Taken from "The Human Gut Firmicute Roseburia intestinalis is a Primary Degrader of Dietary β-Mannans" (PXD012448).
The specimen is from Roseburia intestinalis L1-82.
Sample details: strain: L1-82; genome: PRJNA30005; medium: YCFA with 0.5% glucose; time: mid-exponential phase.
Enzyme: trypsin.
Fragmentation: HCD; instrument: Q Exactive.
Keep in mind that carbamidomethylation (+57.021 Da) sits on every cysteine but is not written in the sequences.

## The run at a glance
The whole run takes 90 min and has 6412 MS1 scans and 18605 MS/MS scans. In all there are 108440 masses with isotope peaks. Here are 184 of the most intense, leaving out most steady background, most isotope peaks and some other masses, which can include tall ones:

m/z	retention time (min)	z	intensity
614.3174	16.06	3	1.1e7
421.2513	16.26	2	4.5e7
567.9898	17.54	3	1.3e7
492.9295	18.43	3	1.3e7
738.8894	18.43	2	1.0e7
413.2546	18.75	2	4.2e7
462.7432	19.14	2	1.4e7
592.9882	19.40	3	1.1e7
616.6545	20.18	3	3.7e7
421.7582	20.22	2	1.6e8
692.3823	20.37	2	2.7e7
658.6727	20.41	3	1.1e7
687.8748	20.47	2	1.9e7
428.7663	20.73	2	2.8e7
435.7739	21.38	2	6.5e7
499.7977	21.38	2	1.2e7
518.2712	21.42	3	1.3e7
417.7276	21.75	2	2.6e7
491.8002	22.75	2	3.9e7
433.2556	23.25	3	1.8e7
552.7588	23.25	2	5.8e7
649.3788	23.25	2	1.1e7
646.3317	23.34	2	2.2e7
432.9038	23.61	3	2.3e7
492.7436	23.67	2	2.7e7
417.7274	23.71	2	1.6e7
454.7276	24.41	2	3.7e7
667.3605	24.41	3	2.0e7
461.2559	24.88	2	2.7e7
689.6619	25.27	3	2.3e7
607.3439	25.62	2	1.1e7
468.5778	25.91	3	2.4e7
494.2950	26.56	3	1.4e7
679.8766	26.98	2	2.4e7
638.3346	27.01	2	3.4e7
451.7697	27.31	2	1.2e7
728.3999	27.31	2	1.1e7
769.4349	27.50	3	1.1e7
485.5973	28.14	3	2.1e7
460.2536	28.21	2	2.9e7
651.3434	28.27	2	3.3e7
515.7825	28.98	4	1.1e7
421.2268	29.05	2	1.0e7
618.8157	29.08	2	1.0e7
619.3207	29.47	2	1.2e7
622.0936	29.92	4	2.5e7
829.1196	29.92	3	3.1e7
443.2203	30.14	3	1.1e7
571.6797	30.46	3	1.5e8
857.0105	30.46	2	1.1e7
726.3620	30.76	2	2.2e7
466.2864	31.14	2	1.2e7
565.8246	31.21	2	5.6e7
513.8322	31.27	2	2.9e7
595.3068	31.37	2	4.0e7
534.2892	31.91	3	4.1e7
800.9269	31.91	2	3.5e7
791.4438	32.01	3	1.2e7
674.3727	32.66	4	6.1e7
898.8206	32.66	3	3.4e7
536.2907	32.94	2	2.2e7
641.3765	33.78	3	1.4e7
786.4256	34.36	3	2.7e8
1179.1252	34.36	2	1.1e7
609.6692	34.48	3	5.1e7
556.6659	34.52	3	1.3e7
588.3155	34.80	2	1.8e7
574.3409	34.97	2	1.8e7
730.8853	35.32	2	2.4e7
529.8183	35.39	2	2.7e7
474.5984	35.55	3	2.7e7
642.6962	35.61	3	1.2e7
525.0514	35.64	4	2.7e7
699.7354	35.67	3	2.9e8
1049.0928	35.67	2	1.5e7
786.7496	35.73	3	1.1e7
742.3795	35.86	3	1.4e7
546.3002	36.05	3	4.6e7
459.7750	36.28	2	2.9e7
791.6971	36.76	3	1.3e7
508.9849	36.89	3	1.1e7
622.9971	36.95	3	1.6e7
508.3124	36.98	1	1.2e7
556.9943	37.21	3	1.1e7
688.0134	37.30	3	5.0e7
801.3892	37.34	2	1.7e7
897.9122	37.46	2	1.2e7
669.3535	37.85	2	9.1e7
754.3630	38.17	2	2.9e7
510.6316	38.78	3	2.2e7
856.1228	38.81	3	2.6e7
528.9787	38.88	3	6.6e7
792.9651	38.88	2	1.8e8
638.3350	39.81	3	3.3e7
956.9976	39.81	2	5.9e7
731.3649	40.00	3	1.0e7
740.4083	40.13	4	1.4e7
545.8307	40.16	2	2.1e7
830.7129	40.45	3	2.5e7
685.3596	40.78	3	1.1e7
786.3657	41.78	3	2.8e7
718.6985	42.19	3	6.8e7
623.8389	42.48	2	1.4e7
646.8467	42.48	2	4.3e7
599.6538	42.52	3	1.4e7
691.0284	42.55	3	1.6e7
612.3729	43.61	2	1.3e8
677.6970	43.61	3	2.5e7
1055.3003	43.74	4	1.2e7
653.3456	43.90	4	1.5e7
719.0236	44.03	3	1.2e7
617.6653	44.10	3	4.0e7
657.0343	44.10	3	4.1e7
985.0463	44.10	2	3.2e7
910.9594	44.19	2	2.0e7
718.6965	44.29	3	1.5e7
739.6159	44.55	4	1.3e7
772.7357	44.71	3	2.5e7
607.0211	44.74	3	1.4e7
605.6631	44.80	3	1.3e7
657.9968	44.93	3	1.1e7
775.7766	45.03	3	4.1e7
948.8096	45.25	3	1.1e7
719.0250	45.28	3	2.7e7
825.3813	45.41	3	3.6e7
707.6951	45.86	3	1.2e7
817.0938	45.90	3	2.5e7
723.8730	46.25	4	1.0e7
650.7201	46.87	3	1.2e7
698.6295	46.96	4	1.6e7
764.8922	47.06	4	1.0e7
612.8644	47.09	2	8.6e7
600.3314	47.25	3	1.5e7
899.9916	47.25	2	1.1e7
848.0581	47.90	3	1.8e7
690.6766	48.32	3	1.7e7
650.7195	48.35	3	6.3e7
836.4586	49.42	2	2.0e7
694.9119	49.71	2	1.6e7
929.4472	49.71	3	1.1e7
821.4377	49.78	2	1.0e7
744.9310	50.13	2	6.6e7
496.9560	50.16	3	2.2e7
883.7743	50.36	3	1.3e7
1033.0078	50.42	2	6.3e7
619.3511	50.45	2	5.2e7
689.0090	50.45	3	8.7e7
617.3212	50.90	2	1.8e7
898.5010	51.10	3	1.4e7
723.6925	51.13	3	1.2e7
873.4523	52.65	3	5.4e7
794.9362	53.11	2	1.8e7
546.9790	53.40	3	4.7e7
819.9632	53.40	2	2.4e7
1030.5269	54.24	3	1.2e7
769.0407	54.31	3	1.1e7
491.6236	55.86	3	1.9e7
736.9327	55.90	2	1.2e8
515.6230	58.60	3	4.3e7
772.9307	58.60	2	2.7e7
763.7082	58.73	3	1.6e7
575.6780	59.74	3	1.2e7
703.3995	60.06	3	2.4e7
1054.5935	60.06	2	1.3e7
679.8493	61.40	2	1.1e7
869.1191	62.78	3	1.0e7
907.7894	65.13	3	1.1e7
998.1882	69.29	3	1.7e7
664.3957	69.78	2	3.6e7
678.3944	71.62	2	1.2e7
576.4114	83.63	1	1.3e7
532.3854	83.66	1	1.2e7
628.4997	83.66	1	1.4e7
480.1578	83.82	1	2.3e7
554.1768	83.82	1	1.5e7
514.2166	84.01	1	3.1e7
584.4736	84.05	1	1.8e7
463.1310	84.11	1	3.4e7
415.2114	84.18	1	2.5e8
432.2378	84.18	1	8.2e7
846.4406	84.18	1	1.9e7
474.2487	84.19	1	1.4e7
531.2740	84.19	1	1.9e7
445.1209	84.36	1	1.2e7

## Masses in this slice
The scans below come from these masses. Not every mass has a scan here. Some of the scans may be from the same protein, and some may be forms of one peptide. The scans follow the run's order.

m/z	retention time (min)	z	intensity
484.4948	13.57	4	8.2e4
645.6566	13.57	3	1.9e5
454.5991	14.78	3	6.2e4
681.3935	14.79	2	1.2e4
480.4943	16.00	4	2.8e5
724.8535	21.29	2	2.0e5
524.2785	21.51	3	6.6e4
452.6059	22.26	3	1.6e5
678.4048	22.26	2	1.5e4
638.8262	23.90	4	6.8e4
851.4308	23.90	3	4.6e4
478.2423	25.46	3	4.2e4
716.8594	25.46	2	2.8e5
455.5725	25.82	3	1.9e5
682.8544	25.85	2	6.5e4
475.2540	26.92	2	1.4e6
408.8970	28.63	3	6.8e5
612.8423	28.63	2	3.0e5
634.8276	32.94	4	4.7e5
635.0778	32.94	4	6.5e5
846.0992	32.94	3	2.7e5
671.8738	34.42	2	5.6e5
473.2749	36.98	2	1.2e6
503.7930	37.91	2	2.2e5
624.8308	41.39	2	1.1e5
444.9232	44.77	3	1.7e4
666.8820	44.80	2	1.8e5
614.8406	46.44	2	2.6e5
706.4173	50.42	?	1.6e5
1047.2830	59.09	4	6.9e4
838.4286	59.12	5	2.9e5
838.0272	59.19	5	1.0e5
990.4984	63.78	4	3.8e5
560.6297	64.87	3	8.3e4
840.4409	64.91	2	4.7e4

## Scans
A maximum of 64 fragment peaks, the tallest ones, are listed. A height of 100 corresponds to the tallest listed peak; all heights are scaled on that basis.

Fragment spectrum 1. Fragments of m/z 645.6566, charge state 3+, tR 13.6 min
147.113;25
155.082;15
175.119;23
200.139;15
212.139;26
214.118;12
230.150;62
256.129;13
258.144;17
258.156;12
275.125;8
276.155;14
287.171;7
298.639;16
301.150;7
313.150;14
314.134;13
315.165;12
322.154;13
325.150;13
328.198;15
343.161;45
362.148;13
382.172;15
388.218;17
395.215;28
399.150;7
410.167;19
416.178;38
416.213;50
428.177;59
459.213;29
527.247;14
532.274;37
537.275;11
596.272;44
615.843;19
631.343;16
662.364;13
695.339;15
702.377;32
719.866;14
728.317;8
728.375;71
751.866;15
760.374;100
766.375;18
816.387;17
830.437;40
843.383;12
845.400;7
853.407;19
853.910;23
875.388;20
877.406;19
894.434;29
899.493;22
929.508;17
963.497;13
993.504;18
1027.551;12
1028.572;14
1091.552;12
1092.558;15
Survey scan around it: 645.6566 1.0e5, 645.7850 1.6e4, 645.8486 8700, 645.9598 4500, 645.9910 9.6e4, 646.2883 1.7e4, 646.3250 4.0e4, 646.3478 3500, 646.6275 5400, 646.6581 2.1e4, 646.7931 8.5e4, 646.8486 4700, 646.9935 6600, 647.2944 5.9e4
Annotated peaks:
175.119,y1
322.154,y2
459.213,y3
596.272,y4
298.639,y4++
695.339,y5
766.375,y6
894.434,y7
993.504,y8
760.374,y14++
853.407,y16++
230.150,b2
287.171,b3
416.213,b4
843.383,b9
258.156,y2-CH4SO
395.215,y3-CH4SO
532.274,y4-CH4SO
631.343,y5-CH4SO
702.377,y6-CH4SO
830.437,y7-CH4SO
877.406,y7-NH3
929.508,y8-CH4SO
1028.572,y9-CH4SO
728.375,y14-CH4SO++
751.866,y14-NH3++
816.387,y15-NH3++
212.139,b2-H2O
388.218,a4
256.129,internal-PGT
313.150,internal-PGTG
315.165,internal-KGE
428.177,internal-PGTGD
527.247,internal-PGTGDV
853.910,y16++ M+1
Sequence: TKGEPGTGDVVQAVHHM(ox)R
Probability: 0.99
Source protein: Pyridoxal 5'-phosphate synthase subunit PdxS (pdxS, C7GBJ9)

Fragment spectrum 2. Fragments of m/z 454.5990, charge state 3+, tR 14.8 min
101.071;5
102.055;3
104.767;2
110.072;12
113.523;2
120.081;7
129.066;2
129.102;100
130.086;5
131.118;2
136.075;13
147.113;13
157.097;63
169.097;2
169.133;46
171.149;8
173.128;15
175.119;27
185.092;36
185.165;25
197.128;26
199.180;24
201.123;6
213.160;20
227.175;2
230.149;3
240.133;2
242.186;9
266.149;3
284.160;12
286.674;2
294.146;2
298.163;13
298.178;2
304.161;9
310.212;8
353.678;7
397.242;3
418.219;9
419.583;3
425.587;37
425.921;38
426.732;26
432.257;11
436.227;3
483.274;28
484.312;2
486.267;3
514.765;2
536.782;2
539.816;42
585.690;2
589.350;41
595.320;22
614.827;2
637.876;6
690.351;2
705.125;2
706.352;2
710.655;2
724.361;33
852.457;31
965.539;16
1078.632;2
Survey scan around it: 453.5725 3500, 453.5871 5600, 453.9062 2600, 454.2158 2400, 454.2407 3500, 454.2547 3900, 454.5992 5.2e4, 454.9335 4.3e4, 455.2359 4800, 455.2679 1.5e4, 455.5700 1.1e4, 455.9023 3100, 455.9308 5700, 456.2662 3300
Annotated peaks:
175.119,y1
304.161,y2
432.257,y3
595.320,y4
298.163,y4++
724.361,y5
852.457,y6
426.732,y6++
965.539,y7
483.274,y7++
1078.632,y8
539.816,y8++
589.350,y9++
637.876,y10++
425.587,y10+++
185.092,b2
284.160,b3
397.242,b4
706.352,y5-H2O
353.678,y5-H2O++
418.219,y6-NH3++
266.149,b3-H2O
157.097,a2
169.133,internal-PV-CO
185.165,internal-VI-CO
197.128,internal-PV
199.180,internal-II-CO
213.160,internal-VI
227.175,internal-II
242.186,internal-IK
310.212,internal-PVI
484.312,internal-IIKE
102.055,imm E
136.075,imm Y
425.921,y10+++ M+1
Sequence: SPVIIKEYKER
Probability: 0.99
Source protein: TIGR00255 family protein (ROSINTL182_05922, C7G7P8)

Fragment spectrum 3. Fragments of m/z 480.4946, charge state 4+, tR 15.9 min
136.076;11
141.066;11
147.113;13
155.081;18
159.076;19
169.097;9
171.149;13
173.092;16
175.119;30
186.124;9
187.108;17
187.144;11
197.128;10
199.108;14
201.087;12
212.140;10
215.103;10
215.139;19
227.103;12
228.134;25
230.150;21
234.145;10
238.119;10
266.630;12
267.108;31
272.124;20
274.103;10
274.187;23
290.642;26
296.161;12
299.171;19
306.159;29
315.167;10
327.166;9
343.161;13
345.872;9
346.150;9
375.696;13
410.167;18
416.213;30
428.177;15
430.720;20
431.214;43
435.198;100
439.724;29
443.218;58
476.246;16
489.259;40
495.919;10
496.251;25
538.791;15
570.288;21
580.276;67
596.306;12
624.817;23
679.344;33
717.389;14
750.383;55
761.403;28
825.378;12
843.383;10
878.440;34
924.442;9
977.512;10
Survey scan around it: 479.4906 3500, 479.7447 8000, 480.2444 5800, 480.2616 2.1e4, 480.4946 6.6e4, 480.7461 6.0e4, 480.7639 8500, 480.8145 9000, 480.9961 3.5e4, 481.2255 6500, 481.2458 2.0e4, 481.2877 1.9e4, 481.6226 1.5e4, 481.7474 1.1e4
Relative to scan 1, this peptide measures about 16.00 Da lighter. The peaks in common include scan 1's b2, b4, b9 and y1. Shifted by that mass, divided by the ion's charge: scan 1's y2 to 306.159, y3 to 443.218, y4 to 580.276, y4++ to 290.642, y5 to 679.344.
Annotated peaks:
175.119,y1
306.159,y2
443.218,y3
580.276,y4
290.642,y4++
679.344,y5
750.383,y6
375.696,y6++
878.440,y7
439.724,y7++
977.512,y8
489.259,y8++
538.791,y9++
596.306,y10++
624.817,y11++
230.150,b2
416.213,b4
570.288,b6
843.383,b9
431.214,y7-NH3++
212.140,b2-H2O
327.166,b7-H2O++
825.378,b9-H2O
924.442,b10-H2O
141.066,internal-GT-H2O
155.081,internal-PG
159.076,internal-GT
186.124,internal-KG
187.108,internal-DV-CO
199.108,internal-EP-CO
215.103,internal-DV
227.103,internal-EP
228.134,internal-VQ
272.124,internal-GDV
274.103,internal-TGD
299.171,internal-VQA
315.167,internal-KGE
428.177,internal-PGTGD
Sequence: TKGEPGTGDVVQAVHHMR
Probability: 0.99
Source protein: Pyridoxal 5'-phosphate synthase subunit PdxS (pdxS, C7GBJ9)

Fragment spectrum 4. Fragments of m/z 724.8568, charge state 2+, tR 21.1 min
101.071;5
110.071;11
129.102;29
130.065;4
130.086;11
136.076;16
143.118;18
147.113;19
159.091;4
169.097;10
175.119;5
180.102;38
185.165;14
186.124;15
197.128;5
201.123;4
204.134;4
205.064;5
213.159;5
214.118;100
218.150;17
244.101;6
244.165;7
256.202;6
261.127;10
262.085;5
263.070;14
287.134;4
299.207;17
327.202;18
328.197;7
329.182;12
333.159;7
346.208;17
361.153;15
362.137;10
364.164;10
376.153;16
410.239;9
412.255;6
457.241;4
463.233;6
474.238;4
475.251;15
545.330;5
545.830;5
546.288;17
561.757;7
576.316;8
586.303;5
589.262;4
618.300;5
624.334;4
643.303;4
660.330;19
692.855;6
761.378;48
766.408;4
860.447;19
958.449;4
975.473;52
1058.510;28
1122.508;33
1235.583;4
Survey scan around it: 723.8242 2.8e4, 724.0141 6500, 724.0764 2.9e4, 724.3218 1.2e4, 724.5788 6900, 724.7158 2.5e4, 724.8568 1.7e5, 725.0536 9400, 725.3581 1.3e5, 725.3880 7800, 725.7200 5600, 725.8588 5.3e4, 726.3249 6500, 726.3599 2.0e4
Annotated peaks:
147.113,y1
218.150,y2
346.208,y3
475.251,y4
546.288,y5
660.330,y6
761.378,y7
860.447,y8
975.473,y9
1122.508,y10
561.757,y10++
1235.583,y11
618.300,y11++
214.118,b3
327.202,b4
474.238,b5
589.262,b6
129.102,y1-H2O
130.086,y1-NH3
201.123,y2-NH3
328.197,y3-H2O
329.182,y3-NH3
457.241,y4-H2O
643.303,y6-NH3
958.449,y9-NH3
1058.510,y10-CH4SO
586.303,y11-CH4SO++
410.239,b5-CH4SO
624.334,b7-CH4SO
186.124,a3
299.207,a4
692.855,prec-CH4SO++
185.165,internal-VI-CO
213.159,internal-VI
261.127,internal-IM(ox)
263.070,internal-M(ox)D
287.134,internal-TNA
362.137,internal-M(ox)DV
376.153,internal-IM(ox)D
101.071,imm Q
Sequence: GGVIM(ox)DVTNAEQAK
Probability: 0.99
Source protein: Pyridoxal 5'-phosphate synthase subunit PdxS (pdxS, C7GBJ9)

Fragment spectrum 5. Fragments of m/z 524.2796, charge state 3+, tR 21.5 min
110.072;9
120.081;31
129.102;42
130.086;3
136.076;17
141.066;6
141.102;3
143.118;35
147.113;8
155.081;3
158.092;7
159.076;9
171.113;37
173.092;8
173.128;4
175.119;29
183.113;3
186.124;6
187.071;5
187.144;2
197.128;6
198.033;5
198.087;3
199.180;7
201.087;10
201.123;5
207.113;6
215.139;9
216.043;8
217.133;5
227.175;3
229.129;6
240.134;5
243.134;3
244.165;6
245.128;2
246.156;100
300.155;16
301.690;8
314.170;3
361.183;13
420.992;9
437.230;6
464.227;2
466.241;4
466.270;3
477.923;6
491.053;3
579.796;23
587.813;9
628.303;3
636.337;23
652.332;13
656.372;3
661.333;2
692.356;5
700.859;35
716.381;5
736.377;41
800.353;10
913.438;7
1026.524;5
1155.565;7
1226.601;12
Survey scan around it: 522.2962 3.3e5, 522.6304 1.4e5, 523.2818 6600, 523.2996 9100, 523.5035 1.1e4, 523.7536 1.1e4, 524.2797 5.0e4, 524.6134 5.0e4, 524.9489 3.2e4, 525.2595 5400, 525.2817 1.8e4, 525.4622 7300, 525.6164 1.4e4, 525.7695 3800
Annotated peaks:
175.119,y1
246.156,y2
361.183,y3
437.230,y7++
579.796,y10++
636.337,y11++
700.859,y12++
736.377,y13++
171.113,b2
300.155,b3
158.092,y1-NH3
229.129,y2-NH3
143.118,a2
159.076,internal-DA-CO
173.092,internal-AE-CO
187.071,internal-DA
199.180,internal-LL-CO
201.087,internal-AE
215.139,internal-EL-CO
227.175,internal-LL
243.134,internal-EL
314.170,internal-AEL
Sequence: VAELLGDRQIDDAR
Probability: 0.99
Source protein: TIGR00255 family protein (ROSINTL182_05922, C7G7P8)

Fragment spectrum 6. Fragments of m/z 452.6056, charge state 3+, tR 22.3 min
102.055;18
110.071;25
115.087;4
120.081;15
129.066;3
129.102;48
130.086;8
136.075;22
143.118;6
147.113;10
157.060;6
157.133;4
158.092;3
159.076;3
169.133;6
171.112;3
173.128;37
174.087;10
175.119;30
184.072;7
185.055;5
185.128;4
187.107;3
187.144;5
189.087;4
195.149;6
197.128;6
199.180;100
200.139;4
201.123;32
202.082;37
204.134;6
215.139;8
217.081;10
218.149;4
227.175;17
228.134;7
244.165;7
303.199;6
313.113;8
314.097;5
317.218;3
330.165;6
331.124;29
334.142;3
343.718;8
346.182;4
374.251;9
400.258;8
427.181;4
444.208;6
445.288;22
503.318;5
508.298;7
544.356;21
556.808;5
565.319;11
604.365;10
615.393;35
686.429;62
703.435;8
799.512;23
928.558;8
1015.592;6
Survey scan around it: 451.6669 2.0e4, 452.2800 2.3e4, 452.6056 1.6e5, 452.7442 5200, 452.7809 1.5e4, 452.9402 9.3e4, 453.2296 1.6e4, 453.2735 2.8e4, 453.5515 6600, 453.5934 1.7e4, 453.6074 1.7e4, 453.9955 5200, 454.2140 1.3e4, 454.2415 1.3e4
Annotated peaks:
175.119,y1
374.251,y3
445.288,y4
544.356,y5
615.393,y6
686.429,y7
343.718,y7++
799.512,y8
400.258,y8++
928.558,y9
1015.592,y10
508.298,y10++
565.319,y11++
227.175,b2
158.092,y1-NH3
556.808,y11-NH3++
199.180,a2
143.118,internal-AV-CO
157.133,internal-IA-CO
171.112,internal-AV
174.087,internal-NS-CO
184.072,internal-NS-H2O
185.128,internal-IA
189.087,internal-SE-CO
200.139,internal-AK
202.082,internal-NS
217.081,internal-SE
228.134,internal-IN
313.113,internal-NSE-H2O
330.165,internal-SEI
331.124,internal-NSE
444.208,internal-INSE
102.055,imm E
Sequence: LINSEIAAVAAKR
Probability: 0.99
Source protein: Pyridoxal 5'-phosphate synthase subunit PdxS (pdxS, C7GBJ9)

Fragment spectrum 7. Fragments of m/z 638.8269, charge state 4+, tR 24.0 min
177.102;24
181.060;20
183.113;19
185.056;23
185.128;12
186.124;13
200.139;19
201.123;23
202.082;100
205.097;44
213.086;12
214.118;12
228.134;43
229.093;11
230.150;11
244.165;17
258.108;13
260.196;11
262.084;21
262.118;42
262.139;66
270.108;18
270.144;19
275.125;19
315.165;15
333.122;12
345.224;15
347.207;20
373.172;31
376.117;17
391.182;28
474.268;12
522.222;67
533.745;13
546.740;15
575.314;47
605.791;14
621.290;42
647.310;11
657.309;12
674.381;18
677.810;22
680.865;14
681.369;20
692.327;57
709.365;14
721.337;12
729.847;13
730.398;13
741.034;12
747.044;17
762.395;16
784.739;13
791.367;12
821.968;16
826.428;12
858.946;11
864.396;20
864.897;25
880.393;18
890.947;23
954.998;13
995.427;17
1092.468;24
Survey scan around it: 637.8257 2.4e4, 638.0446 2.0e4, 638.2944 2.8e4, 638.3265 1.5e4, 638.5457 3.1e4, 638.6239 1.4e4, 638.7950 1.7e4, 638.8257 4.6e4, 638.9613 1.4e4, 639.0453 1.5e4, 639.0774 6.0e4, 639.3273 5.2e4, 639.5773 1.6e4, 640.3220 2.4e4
Annotated peaks:
260.196,y2
680.865,y11++
762.395,y12++
826.428,y13++
890.947,y14++
954.998,y15++
202.082,b2
315.165,b3
730.398,y12-CH4SO++
858.946,y14-CH4SO++
185.056,b2-NH3
681.369,y11++ M+1
Sequence: SNINNTKEQYELNRELAQM(ox)LK
Probability: 0.90
Source protein: Pyridoxal 5'-phosphate synthase subunit PdxS (pdxS, C7GBJ9)

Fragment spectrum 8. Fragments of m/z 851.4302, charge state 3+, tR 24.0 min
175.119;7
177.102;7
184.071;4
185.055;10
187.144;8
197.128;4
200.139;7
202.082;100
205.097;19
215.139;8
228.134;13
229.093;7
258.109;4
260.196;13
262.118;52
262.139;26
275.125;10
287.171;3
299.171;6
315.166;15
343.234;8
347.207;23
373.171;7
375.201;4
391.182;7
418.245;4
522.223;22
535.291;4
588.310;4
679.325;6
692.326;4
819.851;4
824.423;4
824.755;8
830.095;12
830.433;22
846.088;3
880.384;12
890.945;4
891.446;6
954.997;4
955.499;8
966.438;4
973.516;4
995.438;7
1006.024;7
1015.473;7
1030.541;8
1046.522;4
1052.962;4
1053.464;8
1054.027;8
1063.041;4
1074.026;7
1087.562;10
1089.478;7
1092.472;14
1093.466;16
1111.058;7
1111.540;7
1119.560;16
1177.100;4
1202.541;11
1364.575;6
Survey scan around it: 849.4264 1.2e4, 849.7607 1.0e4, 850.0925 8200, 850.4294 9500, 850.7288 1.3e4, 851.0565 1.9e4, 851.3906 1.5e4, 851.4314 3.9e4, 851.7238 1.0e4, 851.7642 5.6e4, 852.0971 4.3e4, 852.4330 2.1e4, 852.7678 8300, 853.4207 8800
Same neutral mass as scan 7, at another charge and at about the same time. The peaks in common include that scan's b2, b3, y2, y14++ and y15++.
Annotated peaks:
260.196,y2
535.291,y4
890.945,y14++
954.997,y15++
1119.560,y18++
202.082,b2
315.166,b3
343.234,y3-CH4SO
1054.027,y17-NH3++
1087.562,y18-CH4SO++
1111.058,y18-NH3++
184.071,b2-H2O
185.055,b2-NH3
287.171,a3
830.095,prec-CH4SO+++
830.433,prec-CH4SO+++ M+1
891.446,y14++ M+1
955.499,y15++ M+1
Sequence: SNINNTKEQYELNRELAQM(ox)LK
Probability: 0.90
Source protein: Pyridoxal 5'-phosphate synthase subunit PdxS (pdxS, C7GBJ9)

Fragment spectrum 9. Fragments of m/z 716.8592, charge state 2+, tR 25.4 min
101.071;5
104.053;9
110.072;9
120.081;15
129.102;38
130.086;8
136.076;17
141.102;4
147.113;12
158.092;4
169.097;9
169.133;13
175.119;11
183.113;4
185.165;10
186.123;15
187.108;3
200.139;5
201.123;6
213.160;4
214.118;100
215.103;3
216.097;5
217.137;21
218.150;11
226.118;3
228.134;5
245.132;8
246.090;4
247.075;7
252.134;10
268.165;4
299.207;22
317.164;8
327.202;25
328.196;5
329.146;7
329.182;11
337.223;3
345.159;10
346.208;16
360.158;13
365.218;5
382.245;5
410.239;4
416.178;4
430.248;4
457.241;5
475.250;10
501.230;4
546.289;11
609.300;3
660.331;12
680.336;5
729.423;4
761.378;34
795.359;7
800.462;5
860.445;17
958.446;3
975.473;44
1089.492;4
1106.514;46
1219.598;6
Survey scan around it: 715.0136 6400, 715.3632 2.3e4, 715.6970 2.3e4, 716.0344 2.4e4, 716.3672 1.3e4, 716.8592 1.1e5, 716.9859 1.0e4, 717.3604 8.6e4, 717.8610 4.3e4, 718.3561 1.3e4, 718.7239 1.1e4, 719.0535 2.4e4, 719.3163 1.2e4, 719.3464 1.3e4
Against scan 4, this peptide measures about 16.00 Da lighter. Recurring here: that scan's y2, y3, y4, y5, y6, y7, y8 and y9. Shifted by that mass: that scan's y10 to 1106.514, y11 to 1219.598.
Annotated peaks:
147.113,y1
218.150,y2
346.208,y3
475.250,y4
546.289,y5
660.331,y6
761.378,y7
860.445,y8
975.473,y9
1106.514,y10
1219.598,y11
214.118,b3
327.202,b4
129.102,y1-H2O
130.086,y1-NH3
200.139,y2-H2O
201.123,y2-NH3
328.196,y3-H2O
329.182,y3-NH3
457.241,y4-H2O
958.446,y9-NH3
1089.492,y10-NH3
186.123,a3
299.207,a4
185.165,internal-VI-CO
187.108,internal-DV-CO
213.160,internal-VI
215.103,internal-DV
216.097,internal-TN
217.137,internal-IM-CO
245.132,internal-IM
247.075,internal-MD
329.146,internal-AEQ
360.158,internal-IMD
416.178,internal-TNAE
101.071,imm Q
104.053,imm M
Sequence: GGVIMDVTNAEQAK
Probability: 0.99
Source protein: Pyridoxal 5'-phosphate synthase subunit PdxS (pdxS, C7GBJ9)

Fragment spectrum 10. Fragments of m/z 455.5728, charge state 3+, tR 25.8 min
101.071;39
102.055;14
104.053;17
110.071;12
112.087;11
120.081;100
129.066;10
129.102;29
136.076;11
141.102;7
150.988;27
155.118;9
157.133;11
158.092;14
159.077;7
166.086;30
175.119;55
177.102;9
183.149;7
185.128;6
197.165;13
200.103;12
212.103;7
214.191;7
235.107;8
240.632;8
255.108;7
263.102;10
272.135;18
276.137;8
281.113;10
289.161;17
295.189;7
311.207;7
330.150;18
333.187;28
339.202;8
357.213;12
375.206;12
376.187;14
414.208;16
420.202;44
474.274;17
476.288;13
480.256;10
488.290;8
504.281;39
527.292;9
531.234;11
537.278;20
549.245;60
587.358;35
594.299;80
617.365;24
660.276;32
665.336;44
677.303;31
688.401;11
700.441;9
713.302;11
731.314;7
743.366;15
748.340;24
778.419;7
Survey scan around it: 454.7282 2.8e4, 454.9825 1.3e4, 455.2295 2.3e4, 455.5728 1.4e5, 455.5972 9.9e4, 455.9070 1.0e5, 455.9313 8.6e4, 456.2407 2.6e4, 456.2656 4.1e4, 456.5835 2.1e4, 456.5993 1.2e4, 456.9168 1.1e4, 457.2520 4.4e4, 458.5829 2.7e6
Annotated peaks:
175.119,y1
289.161,y2
420.202,y3
549.245,y4
677.303,y5
748.340,y6
357.213,b3
504.281,b4
617.365,b5
688.401,b6
158.092,y1-NH3
272.135,y2-NH3
531.234,y4-H2O
660.276,y5-NH3
330.150,y5-H2O++
731.314,y6-NH3
339.202,b3-H2O
214.191,a2
476.288,a4
157.133,internal-IA-CO
185.128,internal-IA
200.103,internal-AQ
235.107,internal-DF-CO
263.102,internal-DF
376.187,internal-LDF
101.071,imm Q
102.055,imm E
104.053,imm M
112.087,imm R-NH3
120.081,imm F
Sequence: KLDFIAQEMNR
Probability: 0.99
Source protein: TIGR00255 family protein (ROSINTL182_05922, C7G7P8)
Probable second peptide in the scan: M(ox)KVVILAGGFGTR [z=3] - b2 276.137, y3 333.187, b3 375.206, b4 474.274, y4 480.256, y5 537.278, b5 587.358, y6 594.299, y7 665.336, b6 700.441, y8 778.419

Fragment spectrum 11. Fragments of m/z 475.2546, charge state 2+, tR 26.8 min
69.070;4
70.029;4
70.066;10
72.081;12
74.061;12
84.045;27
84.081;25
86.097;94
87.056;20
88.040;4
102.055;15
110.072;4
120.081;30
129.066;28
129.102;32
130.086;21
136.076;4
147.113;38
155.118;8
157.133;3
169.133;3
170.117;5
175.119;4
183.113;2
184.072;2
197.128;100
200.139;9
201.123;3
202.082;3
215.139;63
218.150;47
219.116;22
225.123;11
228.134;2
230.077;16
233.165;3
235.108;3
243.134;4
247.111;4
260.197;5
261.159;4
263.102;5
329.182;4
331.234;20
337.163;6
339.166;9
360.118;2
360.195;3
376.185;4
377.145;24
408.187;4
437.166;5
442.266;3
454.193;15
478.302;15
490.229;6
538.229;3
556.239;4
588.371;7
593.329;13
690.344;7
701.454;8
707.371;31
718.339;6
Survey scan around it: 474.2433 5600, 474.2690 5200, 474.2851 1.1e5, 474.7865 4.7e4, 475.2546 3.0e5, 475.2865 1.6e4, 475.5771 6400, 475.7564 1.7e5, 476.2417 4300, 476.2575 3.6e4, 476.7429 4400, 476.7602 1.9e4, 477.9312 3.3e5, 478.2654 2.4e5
Annotated peaks:
147.113,y1
218.150,y2
331.234,y3
478.302,y4
593.329,y5
707.371,y6
243.134,b2
129.102,y1-H2O
130.086,y1-NH3
200.139,y2-H2O
201.123,y2-NH3
690.344,y6-NH3
225.123,b2-H2O
339.166,b3-H2O
454.193,b4-H2O
102.055,a1
215.139,a2
329.182,a3
202.082,internal-ND-CO
228.134,internal-IN
230.077,internal-ND
233.165,internal-FL-CO
235.108,internal-DF-CO
261.159,internal-FL
263.102,internal-DF
376.185,internal-DFL
377.145,internal-NDF
490.229,internal-INDF
84.045,imm E-H2O
84.081,imm K-NH3
86.097,imm L/I
87.056,imm N
88.040,imm D
120.081,imm F
Sequence: EINDFLAK
Probability: 0.99
Source protein: Hydrid cluster protein-associated redox disulfide domain protein (RIL182_03896, C7G5U0)

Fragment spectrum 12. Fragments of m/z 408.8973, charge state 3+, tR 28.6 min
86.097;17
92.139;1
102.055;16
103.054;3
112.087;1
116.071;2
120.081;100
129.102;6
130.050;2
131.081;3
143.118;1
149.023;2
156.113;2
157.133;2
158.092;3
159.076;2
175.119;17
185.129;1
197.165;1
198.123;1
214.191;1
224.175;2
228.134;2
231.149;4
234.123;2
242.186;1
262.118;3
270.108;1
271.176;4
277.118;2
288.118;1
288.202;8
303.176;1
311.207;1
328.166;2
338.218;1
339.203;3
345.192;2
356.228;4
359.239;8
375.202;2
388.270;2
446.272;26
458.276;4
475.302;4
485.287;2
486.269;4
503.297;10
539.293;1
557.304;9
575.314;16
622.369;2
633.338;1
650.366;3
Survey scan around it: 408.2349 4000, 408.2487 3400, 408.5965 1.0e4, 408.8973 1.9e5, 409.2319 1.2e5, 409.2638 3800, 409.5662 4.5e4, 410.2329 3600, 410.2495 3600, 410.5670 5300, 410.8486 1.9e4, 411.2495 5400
Annotated peaks:
175.119,y1
288.202,y2
359.239,y3
446.272,y4
575.314,y5
242.186,b2
356.228,b3
503.297,b4
650.366,b5
158.092,y1-NH3
271.176,y2-NH3
557.304,y5-H2O
224.175,b2-H2O
338.218,b3-H2O
339.203,b3-NH3
485.287,b4-H2O
486.269,b4-NH3
633.338,b5-NH3
214.191,a2
475.302,a4
622.369,a5
131.081,internal-SA-CO
157.133,internal-AI-CO
159.076,internal-SA
185.129,internal-AI
228.134,internal-LN
234.123,internal-NF-CO
262.118,internal-NF
270.108,internal-ESA-H2O
277.118,internal-FE
288.118,internal-ESA
375.202,internal-LNF
86.097,imm L/I
102.055,imm E
112.087,imm R-NH3
120.081,imm F
Sequence: KLNFFESAIR
Probability: 0.99
Source protein: TIGR00255 family protein (ROSINTL182_05922, C7G7P8)

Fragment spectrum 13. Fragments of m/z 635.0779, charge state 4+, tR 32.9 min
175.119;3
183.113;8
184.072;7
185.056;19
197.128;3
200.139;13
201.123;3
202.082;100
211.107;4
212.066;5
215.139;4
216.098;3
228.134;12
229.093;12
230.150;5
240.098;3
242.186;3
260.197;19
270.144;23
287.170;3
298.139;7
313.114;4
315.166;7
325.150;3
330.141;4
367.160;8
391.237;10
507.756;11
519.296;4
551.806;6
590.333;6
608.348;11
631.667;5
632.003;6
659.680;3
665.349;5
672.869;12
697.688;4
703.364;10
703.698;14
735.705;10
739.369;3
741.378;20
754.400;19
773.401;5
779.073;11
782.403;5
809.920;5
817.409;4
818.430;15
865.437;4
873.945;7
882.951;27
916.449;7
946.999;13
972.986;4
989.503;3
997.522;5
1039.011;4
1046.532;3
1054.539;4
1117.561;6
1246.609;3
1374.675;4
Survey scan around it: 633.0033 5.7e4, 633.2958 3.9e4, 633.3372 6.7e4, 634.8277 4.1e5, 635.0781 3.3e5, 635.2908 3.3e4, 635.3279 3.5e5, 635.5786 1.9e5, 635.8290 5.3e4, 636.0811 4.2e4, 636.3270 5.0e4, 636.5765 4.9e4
Annotated peaks:
260.197,y2
391.237,y3
519.296,y4
590.333,y5
551.806,y9++
608.348,y10++
672.869,y11++
754.400,y12++
818.430,y13++
882.951,y14++
946.999,y15++
631.667,y15+++
997.522,y16++
665.349,y16+++
1054.539,y17++
703.364,y17+++
741.378,y18+++
779.073,y19+++
202.082,b2
315.166,b3
242.186,y2-H2O
809.920,y13-NH3++
873.945,y14-H2O++
184.072,b2-H2O
185.056,b2-NH3
298.139,b3-NH3
287.170,a3
200.139,internal-NI-CO
216.098,internal-NT
228.134,internal-NI
229.093,internal-NN
230.150,internal-TK
330.141,internal-NNT
632.003,y15+++ M+1
703.698,y17+++ M+1
Sequence: SNINNTKEQYELNRELAQMLK at M+1
Probability: 0.90
Next best: SNIN(deam)NTKEQYELNRELAQMLK (prob. 0.05)
A deamidated peptide is hard to tell from a heavier isotope of the unmodified one.
Source protein: Pyridoxal 5'-phosphate synthase subunit PdxS (pdxS, C7GBJ9)

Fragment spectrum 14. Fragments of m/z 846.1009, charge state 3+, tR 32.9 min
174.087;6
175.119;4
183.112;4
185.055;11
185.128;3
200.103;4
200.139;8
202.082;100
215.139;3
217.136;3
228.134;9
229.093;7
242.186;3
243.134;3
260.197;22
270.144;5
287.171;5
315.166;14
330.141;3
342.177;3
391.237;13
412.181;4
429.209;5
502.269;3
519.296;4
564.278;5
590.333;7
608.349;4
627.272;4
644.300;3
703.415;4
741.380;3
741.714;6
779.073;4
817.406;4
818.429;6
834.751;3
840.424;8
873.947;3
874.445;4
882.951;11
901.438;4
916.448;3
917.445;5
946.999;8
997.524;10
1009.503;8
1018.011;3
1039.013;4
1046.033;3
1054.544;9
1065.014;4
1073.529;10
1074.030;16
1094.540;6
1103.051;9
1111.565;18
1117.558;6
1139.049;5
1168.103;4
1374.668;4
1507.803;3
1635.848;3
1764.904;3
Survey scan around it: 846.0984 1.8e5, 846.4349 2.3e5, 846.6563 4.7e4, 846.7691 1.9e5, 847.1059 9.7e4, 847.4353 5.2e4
Compared with scan 8, the neutral mass is about 15.99 Da lighter. The peaks in common include scan 8's b2, b3 and y2. Shifted by that mass, divided by the ion's charge: scan 8's y4 to 519.296, y14++ to 882.951, y15++ to 946.999, y18++ to 1111.565.
Annotated peaks:
260.197,y2
391.237,y3
519.296,y4
590.333,y5
703.415,y6
608.349,y10++
1507.803,y12
1635.848,y13
818.429,y13++
1764.904,y14
882.951,y14++
946.999,y15++
997.524,y16++
1054.544,y17++
1111.565,y18++
741.380,y18+++
1168.103,y19++
779.073,y19+++
202.082,b2
315.166,b3
429.209,b4
644.300,b6
901.438,b8
917.445,b15++
1009.503,b17++
1073.529,b18++
1139.049,b19++
242.186,y2-H2O
502.269,y4-NH3
873.947,y14-H2O++
874.445,y14-NH3++
1046.033,y17-NH3++
1103.051,y18-NH3++
185.055,b2-NH3
412.181,b4-NH3
627.272,b6-NH3
1065.014,b18-NH3++
174.087,a2
287.171,a3
840.424,prec-NH3+++
185.128,internal-LA
200.103,internal-AQ
200.139,internal-NI-CO
215.139,internal-EL-CO
228.134,internal-NI
229.093,internal-NN
243.134,internal-EL
330.141,internal-NNT
342.177,internal-NIN
741.714,y18+++ M+1
1074.030,b18++ M+1
Sequence: SNINNTKEQYELNRELAQMLK
Probability: 0.99
Source protein: Pyridoxal 5'-phosphate synthase subunit PdxS (pdxS, C7GBJ9)

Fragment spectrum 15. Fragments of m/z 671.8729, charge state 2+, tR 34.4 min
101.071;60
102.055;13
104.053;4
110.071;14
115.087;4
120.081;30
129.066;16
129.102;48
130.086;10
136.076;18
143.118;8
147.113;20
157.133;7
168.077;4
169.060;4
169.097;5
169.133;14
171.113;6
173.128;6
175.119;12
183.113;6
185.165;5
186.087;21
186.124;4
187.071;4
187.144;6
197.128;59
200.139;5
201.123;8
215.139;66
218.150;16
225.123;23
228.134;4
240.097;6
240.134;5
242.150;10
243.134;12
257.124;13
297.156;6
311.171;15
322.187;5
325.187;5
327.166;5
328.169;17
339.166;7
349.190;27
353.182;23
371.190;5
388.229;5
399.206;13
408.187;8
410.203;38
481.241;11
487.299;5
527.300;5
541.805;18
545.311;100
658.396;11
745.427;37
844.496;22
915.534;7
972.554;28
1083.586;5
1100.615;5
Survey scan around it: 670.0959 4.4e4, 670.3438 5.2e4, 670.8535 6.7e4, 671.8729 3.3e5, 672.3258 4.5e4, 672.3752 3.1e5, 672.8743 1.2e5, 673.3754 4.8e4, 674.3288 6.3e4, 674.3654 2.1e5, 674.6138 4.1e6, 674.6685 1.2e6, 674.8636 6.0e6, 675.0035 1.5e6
Annotated peaks:
147.113,y1
218.150,y2
349.190,y3
545.311,y5
658.396,y6
745.427,y7
844.496,y8
915.534,y9
972.554,y10
1100.615,y11
243.134,b2
371.190,b3
129.102,y1-H2O
130.086,y1-NH3
200.139,y2-H2O
201.123,y2-NH3
1083.586,y11-NH3
541.805,y11-H2O++
225.123,b2-H2O
353.182,b3-H2O
410.203,b4-H2O
481.241,b5-H2O
102.055,a1
215.139,a2
129.066,internal-GA
143.118,internal-AV-CO
169.133,internal-PV-CO
171.113,internal-AV
186.087,internal-QG
197.128,internal-PV
228.134,internal-GAV
242.150,internal-IQ
257.124,internal-QGA
328.169,internal-PVM
399.206,internal-PVMA
101.071,imm Q
104.053,imm M
Sequence: EIQGAVSIPVMAK
Probability: 0.99
Source protein: Pyridoxal 5'-phosphate synthase subunit PdxS (pdxS, C7GBJ9)

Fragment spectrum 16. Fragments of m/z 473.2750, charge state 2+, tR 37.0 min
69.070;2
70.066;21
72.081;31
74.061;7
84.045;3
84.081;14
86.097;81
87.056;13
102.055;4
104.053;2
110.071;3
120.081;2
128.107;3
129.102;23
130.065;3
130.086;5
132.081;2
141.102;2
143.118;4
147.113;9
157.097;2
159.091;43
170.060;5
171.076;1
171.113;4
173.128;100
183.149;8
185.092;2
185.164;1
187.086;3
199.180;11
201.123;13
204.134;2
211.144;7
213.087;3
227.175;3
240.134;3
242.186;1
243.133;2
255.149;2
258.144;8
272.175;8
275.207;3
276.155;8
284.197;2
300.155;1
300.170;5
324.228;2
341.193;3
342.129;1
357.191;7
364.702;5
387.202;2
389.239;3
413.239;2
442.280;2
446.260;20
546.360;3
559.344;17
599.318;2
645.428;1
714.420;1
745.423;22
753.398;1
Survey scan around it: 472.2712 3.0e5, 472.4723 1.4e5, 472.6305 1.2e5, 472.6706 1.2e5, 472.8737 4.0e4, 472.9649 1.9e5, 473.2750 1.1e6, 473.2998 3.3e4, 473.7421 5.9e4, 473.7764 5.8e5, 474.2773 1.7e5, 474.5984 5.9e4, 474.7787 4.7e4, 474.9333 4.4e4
Annotated peaks:
147.113,y1
276.155,y2
389.239,y3
446.260,y4
559.344,y5
745.423,y6
201.123,b2
387.202,b3
129.102,y1-H2O
130.086,y1-NH3
258.144,y2-H2O
364.702,y6-NH3++
173.128,a2
143.118,internal-LG-CO
171.113,internal-LG
243.133,internal-LE
272.175,internal-LW-CO
284.197,internal-LGL
300.155,internal-GLE
300.170,internal-LW
357.191,internal-WLG
413.239,internal-LGLE
84.045,imm E-H2O
84.081,imm K-NH3
86.097,imm L/I
102.055,imm E
159.091,imm W
Sequence: SLWLGLEK
Probability: 0.99
Source protein: TIGR00255 family protein (ROSINTL182_05922, C7G7P8)

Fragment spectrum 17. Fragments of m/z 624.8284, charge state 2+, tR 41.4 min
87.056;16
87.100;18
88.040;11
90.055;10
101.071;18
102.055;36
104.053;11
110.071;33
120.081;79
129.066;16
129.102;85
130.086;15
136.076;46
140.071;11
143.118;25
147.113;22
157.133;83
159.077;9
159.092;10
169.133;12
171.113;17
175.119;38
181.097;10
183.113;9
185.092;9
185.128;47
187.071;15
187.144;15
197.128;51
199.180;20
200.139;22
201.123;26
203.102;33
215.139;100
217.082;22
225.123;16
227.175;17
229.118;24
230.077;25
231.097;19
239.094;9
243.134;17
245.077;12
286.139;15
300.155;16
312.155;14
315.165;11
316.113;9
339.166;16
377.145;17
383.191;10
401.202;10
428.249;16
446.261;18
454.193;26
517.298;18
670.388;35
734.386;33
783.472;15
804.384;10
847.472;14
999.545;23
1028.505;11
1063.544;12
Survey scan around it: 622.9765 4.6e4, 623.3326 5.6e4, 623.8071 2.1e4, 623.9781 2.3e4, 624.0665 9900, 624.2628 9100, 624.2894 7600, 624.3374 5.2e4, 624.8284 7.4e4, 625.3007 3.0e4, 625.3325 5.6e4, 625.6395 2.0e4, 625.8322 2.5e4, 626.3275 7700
Compared with scan 11, the neutral mass is about 299.15 Da heavier. The peaks in common include scan 11's b2. Moved by the same mass: that scan's y1 to 446.261 (y4 here), y2 to 517.298 (y5 here).
Annotated peaks:
90.055,y1
446.261,y4
517.298,y5
243.134,b2
185.128,y2-H2O
300.155,y3-H2O
428.249,y4-H2O
225.123,b2-H2O
339.166,b3-H2O
454.193,b4-H2O
1028.505,b9-H2O
102.055,a1
215.139,a2
315.165,internal-AKD
377.145,internal-NDF
87.056,imm N
88.040,imm D
120.081,imm F
Sequence: EINDFLAKDLA
Probability: 0.90
Source protein: Hydrid cluster protein-associated redox disulfide domain protein (RIL182_03896, C7G5U0)

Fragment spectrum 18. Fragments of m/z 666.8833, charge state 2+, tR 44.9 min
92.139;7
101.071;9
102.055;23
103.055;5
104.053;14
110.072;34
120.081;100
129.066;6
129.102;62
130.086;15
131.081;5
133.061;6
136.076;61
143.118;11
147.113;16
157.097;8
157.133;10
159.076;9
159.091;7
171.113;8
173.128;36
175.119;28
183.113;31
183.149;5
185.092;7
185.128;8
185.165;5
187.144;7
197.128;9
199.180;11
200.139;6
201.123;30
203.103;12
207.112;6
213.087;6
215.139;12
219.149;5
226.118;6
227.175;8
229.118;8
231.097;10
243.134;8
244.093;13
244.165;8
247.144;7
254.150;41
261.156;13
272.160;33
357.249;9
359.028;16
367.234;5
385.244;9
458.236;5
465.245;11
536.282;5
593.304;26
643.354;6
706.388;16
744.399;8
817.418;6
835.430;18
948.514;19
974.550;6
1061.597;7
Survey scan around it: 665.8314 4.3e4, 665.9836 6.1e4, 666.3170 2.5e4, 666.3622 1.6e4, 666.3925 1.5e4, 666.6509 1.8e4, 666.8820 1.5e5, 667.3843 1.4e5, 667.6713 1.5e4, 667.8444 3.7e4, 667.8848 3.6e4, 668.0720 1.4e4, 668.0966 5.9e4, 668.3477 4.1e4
Annotated peaks:
147.113,y1
261.156,y2
465.245,y4
536.282,y5
593.304,y6
706.388,y7
835.430,y8
948.514,y9
1061.597,y10
201.123,b2
272.160,b3
385.244,b4
129.102,y1-H2O
130.086,y1-NH3
817.418,y8-H2O
183.113,b2-H2O
254.150,b3-H2O
367.234,b4-H2O
173.128,a2
244.165,a3
357.249,a4
101.071,internal-GA-CO
129.066,internal-GA
131.081,internal-SA-CO
143.118,internal-LG-CO
157.133,internal-AL-CO
159.076,internal-SA
171.113,internal-LG
185.128,internal-AL
199.180,internal-LL-CO
215.139,internal-LE-CO
227.175,internal-LL
243.134,internal-LE
102.055,imm E
120.081,imm F
Sequence: ISALLELGAGFNK
Probability: 0.99
Source protein: ABC transporter, ATP-binding protein (tagH_3, C7G9E4)

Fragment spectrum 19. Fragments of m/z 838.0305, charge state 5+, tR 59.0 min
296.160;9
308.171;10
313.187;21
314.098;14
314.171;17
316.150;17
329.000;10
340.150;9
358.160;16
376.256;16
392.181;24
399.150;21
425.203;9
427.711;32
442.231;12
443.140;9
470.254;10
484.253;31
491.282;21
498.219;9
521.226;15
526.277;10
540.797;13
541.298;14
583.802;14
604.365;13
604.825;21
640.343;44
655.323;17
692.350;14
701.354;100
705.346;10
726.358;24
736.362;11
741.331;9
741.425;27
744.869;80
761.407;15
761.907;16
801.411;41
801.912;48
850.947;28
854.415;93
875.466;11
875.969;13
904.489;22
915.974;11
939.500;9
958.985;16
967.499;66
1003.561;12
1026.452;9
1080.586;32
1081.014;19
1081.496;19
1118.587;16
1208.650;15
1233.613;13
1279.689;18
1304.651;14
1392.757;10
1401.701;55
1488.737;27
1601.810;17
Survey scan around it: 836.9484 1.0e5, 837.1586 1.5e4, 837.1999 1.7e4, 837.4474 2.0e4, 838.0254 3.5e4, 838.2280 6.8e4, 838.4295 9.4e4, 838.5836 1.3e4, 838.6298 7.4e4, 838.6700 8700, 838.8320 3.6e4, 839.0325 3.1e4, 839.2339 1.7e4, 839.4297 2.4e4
Annotated peaks:
376.256,y3
491.282,y4
604.365,y5
741.425,y6
904.489,y7
1003.561,y8
1118.587,y9
1233.613,y10
1304.651,y11
1401.701,y12
701.354,y12++
1488.737,y13
744.869,y13++
1601.810,y14
801.411,y14++
850.947,y15++
958.985,y17++
1081.014,y19++
308.171,b3
526.277,b5
655.323,b6
726.358,b7
854.415,b8
427.711,b8++
967.499,b9
484.253,b9++
1080.586,b10
540.797,b10++
1208.650,b11
604.825,b11++
1279.689,b12
640.343,b12++
1392.757,b13
761.407,b14++
875.466,b16++
692.350,y12-H2O++
736.362,y13-NH3++
939.500,a9
296.160,internal-ALE-H2O
313.187,internal-AQI
314.171,internal-ALE
316.150,internal-SEV
340.150,internal-EID-H2O
358.160,internal-EID
392.181,internal-IDY
399.150,internal-PADD
442.231,internal-EAQI
498.219,internal-PADDV
521.226,internal-EIDY
541.298,b10++ M+1
761.907,b14++ M+1
801.912,y14++ M+1
875.969,b16++ M+1
Sequence: IGHFAEAQILQALEIDYIDESEVLSPADDVYHIDKTK
Probability: 0.99
Source protein: Pyridoxal 5'-phosphate synthase subunit PdxS (pdxS, C7GBJ9)

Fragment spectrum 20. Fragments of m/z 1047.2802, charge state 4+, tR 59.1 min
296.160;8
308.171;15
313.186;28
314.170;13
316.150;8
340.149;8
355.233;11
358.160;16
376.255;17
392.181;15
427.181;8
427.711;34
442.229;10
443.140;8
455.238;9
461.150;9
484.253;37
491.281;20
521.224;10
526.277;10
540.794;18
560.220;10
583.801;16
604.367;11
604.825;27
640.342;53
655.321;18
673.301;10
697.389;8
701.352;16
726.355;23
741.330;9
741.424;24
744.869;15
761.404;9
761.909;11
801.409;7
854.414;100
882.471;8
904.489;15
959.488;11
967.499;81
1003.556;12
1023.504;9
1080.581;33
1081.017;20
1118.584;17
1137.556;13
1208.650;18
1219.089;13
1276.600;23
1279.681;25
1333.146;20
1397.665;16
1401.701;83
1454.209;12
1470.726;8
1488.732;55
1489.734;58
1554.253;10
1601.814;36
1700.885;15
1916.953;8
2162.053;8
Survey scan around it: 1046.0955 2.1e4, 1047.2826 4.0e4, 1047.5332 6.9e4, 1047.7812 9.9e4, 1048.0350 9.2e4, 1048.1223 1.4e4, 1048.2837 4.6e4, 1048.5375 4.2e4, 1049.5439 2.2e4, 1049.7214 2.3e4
Same neutral mass as scan 19, in a different charge state and at about the same time. The peaks in common include scan 19's y9, y12, y12++, y13, y13++, y14, y14++ and y19++.
Annotated peaks:
376.255,y3
491.281,y4
604.367,y5
741.424,y6
904.489,y7
1003.556,y8
1118.584,y9
1401.701,y12
701.352,y12++
1488.732,y13
744.869,y13++
1601.814,y14
801.409,y14++
1700.885,y15
1916.953,y17
1023.504,y18++
1081.017,y19++
1137.556,y20++
1219.089,y21++
1276.600,y22++
1333.146,y23++
1397.665,y24++
1454.209,y25++
1489.734,y26++
308.171,b3
455.238,b4
526.277,b5
655.321,b6
726.355,b7
854.414,b8
427.711,b8++
967.499,b9
484.253,b9++
1080.581,b10
540.794,b10++
1208.650,b11
604.825,b11++
1279.681,b12
640.342,b12++
761.404,b14++
1470.726,y13-H2O
296.160,internal-ALE-H2O
313.186,internal-AQI
314.170,internal-ALE
316.150,internal-SEV
340.149,internal-EID-H2O
355.233,internal-QIL
358.160,internal-EID
392.181,internal-IDY
442.229,internal-EAQI
461.150,internal-DESE
521.224,internal-EIDY
761.909,b14++ M+1
Sequence: IGHFAEAQILQALEIDYIDESEVLSPADDVYHIDKTK
Probability: 0.99
Source protein: Pyridoxal 5'-phosphate synthase subunit PdxS (pdxS, C7GBJ9)

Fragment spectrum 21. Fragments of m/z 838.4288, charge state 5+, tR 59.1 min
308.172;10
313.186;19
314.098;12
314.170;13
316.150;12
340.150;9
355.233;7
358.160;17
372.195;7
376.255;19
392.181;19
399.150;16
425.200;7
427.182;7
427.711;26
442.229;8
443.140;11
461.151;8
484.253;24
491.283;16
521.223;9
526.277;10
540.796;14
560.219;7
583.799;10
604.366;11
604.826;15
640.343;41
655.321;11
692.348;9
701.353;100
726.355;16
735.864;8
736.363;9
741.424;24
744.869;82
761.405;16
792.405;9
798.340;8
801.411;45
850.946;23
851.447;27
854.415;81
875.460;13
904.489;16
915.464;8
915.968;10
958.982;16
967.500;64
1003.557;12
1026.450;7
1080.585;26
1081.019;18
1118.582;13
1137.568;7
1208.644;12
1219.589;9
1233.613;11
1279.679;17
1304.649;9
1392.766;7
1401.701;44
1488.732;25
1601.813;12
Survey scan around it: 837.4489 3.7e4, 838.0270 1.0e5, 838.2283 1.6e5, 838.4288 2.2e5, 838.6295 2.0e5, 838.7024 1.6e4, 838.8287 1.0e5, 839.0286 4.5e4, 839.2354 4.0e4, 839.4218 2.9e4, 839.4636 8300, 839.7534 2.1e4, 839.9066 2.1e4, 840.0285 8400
Annotated peaks:
376.255,y3
491.283,y4
604.366,y5
741.424,y6
904.489,y7
1003.557,y8
1118.582,y9
1233.613,y10
1304.649,y11
1401.701,y12
701.353,y12++
1488.732,y13
744.869,y13++
1601.813,y14
801.411,y14++
850.946,y15++
915.464,y16++
958.982,y17++
1081.019,y19++
1137.568,y20++
308.172,b3
526.277,b5
655.321,b6
726.355,b7
854.415,b8
427.711,b8++
967.500,b9
484.253,b9++
1080.585,b10
540.796,b10++
1208.644,b11
604.826,b11++
1279.679,b12
640.343,b12++
1392.766,b13
761.405,b14++
875.460,b16++
692.348,y12-H2O++
735.864,y13-H2O++
736.363,y13-NH3++
792.405,y14-H2O++
313.186,internal-AQI
314.170,internal-ALE
316.150,internal-SEV
340.150,internal-EID-H2O
355.233,internal-QIL
358.160,internal-EID
392.181,internal-IDY
399.150,internal-PADD
442.229,internal-EAQI
461.151,internal-DESE
521.223,internal-EIDY
851.447,y15++ M+1
915.968,y16++ M+1
Sequence: IGHFAEAQILQALEIDYIDESEVLSPADDVYHIDKTK at M+2
Probability: 0.99
Source protein: Pyridoxal 5'-phosphate synthase subunit PdxS (pdxS, C7GBJ9)

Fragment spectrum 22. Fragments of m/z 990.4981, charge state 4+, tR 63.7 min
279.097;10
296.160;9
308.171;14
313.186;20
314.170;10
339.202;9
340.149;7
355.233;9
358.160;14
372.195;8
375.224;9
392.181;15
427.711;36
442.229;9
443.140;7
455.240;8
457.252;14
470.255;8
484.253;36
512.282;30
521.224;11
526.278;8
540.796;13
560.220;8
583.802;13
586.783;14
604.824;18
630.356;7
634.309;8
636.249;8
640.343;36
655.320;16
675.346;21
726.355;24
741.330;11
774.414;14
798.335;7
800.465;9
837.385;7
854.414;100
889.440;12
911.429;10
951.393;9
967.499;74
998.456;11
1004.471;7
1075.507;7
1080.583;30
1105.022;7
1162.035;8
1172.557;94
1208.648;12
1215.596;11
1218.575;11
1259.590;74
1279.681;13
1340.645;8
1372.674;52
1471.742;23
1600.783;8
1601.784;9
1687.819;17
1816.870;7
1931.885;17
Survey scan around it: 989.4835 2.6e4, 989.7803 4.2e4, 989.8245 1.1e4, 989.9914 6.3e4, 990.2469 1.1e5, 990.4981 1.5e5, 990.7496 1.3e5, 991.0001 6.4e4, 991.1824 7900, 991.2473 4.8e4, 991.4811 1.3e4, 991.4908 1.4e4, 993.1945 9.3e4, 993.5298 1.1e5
Annotated peaks:
375.224,y3
512.282,y4
675.346,y5
774.414,y6
889.440,y7
1004.471,y8
1075.507,y9
1172.557,y10
586.783,y10++
1259.590,y11
1372.674,y12
1471.742,y13
1600.783,y14
1687.819,y15
1816.870,y16
1931.885,y17
1162.035,y20++
1218.575,y21++
308.171,b3
455.240,b4
526.278,b5
655.320,b6
726.355,b7
854.414,b8
427.711,b8++
967.499,b9
484.253,b9++
1080.583,b10
540.796,b10++
1208.648,b11
604.824,b11++
1279.681,b12
640.343,b12++
837.385,b8-NH3
279.097,internal-DY
296.160,internal-ALE-H2O
313.186,internal-AQI
314.170,internal-ALE
340.149,internal-EID-H2O
355.233,internal-QIL
358.160,internal-EID
392.181,internal-IDY
442.229,internal-EAQI
521.224,internal-EIDY
1601.784,y14 M+1
Sequence: IGHFAEAQILQALEIDYIDESEVLSPADDVYHIDK at M+2
Probability: 0.99
Source protein: Pyridoxal 5'-phosphate synthase subunit PdxS (pdxS, C7GBJ9)

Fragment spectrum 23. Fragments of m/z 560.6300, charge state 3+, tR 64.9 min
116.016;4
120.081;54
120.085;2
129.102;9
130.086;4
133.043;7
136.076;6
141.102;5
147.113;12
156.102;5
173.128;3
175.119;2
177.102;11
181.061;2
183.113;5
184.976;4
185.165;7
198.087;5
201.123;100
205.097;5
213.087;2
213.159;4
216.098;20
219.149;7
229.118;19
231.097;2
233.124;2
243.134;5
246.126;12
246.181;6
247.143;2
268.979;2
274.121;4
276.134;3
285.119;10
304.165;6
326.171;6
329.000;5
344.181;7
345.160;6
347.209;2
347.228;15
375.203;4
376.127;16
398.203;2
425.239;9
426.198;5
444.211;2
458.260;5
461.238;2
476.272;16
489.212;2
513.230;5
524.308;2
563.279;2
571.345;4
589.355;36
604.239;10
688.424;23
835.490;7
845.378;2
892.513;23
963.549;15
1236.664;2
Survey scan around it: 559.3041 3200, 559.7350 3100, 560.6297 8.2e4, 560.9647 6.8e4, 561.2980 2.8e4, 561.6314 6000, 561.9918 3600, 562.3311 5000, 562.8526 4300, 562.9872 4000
Annotated peaks:
147.113,y1
246.181,y2
347.228,y3
476.272,y4
589.355,y5
688.424,y6
835.490,y7
892.513,y8
963.549,y9
1236.664,y11
229.118,b2
444.211,b4
604.239,b5
845.378,b8
129.102,y1-H2O
130.086,y1-NH3
458.260,y4-H2O
571.345,y5-H2O
426.198,b4-H2O
201.123,a2
177.102,internal-GF-CO
185.165,internal-VI-CO
198.087,internal-SQ-H2O
205.097,internal-GF
213.087,internal-ET-H2O
213.159,internal-VI
216.098,internal-SQ
219.149,internal-FV-CO
231.097,internal-ET
243.134,internal-IE
246.126,internal-CI-CO
247.143,internal-FV
274.121,internal-CI
276.134,internal-AGF
304.165,internal-GFV
326.171,internal-IET-H2O
344.181,internal-IET
345.160,internal-CIA
375.203,internal-AGFV
376.127,internal-SQC
489.212,internal-ISQC
120.081,imm F
133.043,imm C(cam)
Sequence: DISQCIAGFVIETVK
Probability: 0.99
Source protein: ABC transporter, ATP-binding protein (tagH_3, C7G9E4)

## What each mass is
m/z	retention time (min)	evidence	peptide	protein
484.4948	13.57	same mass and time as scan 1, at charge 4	TKGEPGTGDVVQAVHHM(ox)R	pdxS
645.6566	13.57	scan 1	TKGEPGTGDVVQAVHHM(ox)R	pdxS
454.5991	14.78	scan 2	SPVIIKEYKER	TIGR00255 family protein (C7G7P8)
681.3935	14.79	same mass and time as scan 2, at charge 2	SPVIIKEYKER	TIGR00255 family protein (C7G7P8)
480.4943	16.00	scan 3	TKGEPGTGDVVQAVHHMR	pdxS
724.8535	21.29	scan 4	GGVIM(ox)DVTNAEQAK	pdxS
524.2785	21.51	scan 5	VAELLGDRQIDDAR	TIGR00255 family protein (C7G7P8)
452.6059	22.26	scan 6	LINSEIAAVAAKR	pdxS
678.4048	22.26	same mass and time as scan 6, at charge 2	LINSEIAAVAAKR	pdxS
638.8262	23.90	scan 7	SNINNTKEQYELNRELAQM(ox)LK	pdxS
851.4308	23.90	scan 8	SNINNTKEQYELNRELAQM(ox)LK	pdxS
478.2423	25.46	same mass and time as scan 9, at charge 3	GGVIMDVTNAEQAK	pdxS
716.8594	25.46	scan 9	GGVIMDVTNAEQAK	pdxS
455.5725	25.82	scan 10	KLDFIAQEMNR	TIGR00255 family protein (C7G7P8)
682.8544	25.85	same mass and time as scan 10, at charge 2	KLDFIAQEMNR	TIGR00255 family protein (C7G7P8)
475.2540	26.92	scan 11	EINDFLAK	Hydrid cluster protein-associated redox disulfide domain protein (C7G5U0)
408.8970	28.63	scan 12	KLNFFESAIR	TIGR00255 family protein (C7G7P8)
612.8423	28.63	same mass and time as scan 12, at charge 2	KLNFFESAIR	TIGR00255 family protein (C7G7P8)
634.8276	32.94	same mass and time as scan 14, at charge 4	SNINNTKEQYELNRELAQMLK	pdxS
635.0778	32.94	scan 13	SNINNTKEQYELNRELAQMLK at M+1	pdxS
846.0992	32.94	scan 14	SNINNTKEQYELNRELAQMLK	pdxS
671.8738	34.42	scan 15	EIQGAVSIPVMAK	pdxS
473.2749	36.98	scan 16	SLWLGLEK	TIGR00255 family protein (C7G7P8)
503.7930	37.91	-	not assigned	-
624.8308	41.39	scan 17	EINDFLAKDLA	Hydrid cluster protein-associated redox disulfide domain protein (C7G5U0)
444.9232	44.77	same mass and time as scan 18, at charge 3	ISALLELGAGFNK	ABC transporter, ATP-binding protein (C7G9E4)
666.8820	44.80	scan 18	ISALLELGAGFNK	ABC transporter, ATP-binding protein (C7G9E4)
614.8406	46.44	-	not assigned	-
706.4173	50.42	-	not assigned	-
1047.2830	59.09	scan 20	IGHFAEAQILQALEIDYIDESEVLSPADDVYHIDKTK	pdxS
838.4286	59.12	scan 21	IGHFAEAQILQALEIDYIDESEVLSPADDVYHIDKTK at M+2	pdxS
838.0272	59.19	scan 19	IGHFAEAQILQALEIDYIDESEVLSPADDVYHIDKTK	pdxS
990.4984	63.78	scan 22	IGHFAEAQILQALEIDYIDESEVLSPADDVYHIDK at M+2	pdxS
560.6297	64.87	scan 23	DISQCIAGFVIETVK	ABC transporter, ATP-binding protein (C7G9E4)
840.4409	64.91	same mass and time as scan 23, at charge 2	DISQCIAGFVIETVK	ABC transporter, ATP-binding protein (C7G9E4)

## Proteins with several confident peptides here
- Scans 1, 3, 4, 6, 7, 8, 9, 13, 14, 15, 19, 20, 21 and 22: 7 peptides of Pyridoxal 5'-phosphate synthase subunit PdxS (pdxS, C7GBJ9). These scans cover residues 2-36, 73-85, 88-124 and 152-182 of its 296 residues.
- Scans 2, 5, 10, 12 and 16: 5 peptides of TIGR00255 family protein (ROSINTL182_05922, C7G7P8). These scans cover residues 52-61, 139-146, 188-198, 203-216 and 257-267 of its 303 residues.
- Scans 11 and 17: 2 peptides of Hydrid cluster protein-associated redox disulfide domain protein (RIL182_03896, C7G5U0). These scans cover residues 59-69 of its 69 residues.
- Scans 18 and 23: 2 peptides of ABC transporter, ATP-binding protein (tagH_3, C7G9E4). These scans cover residues 91-103 and 324-338 of its 434 residues.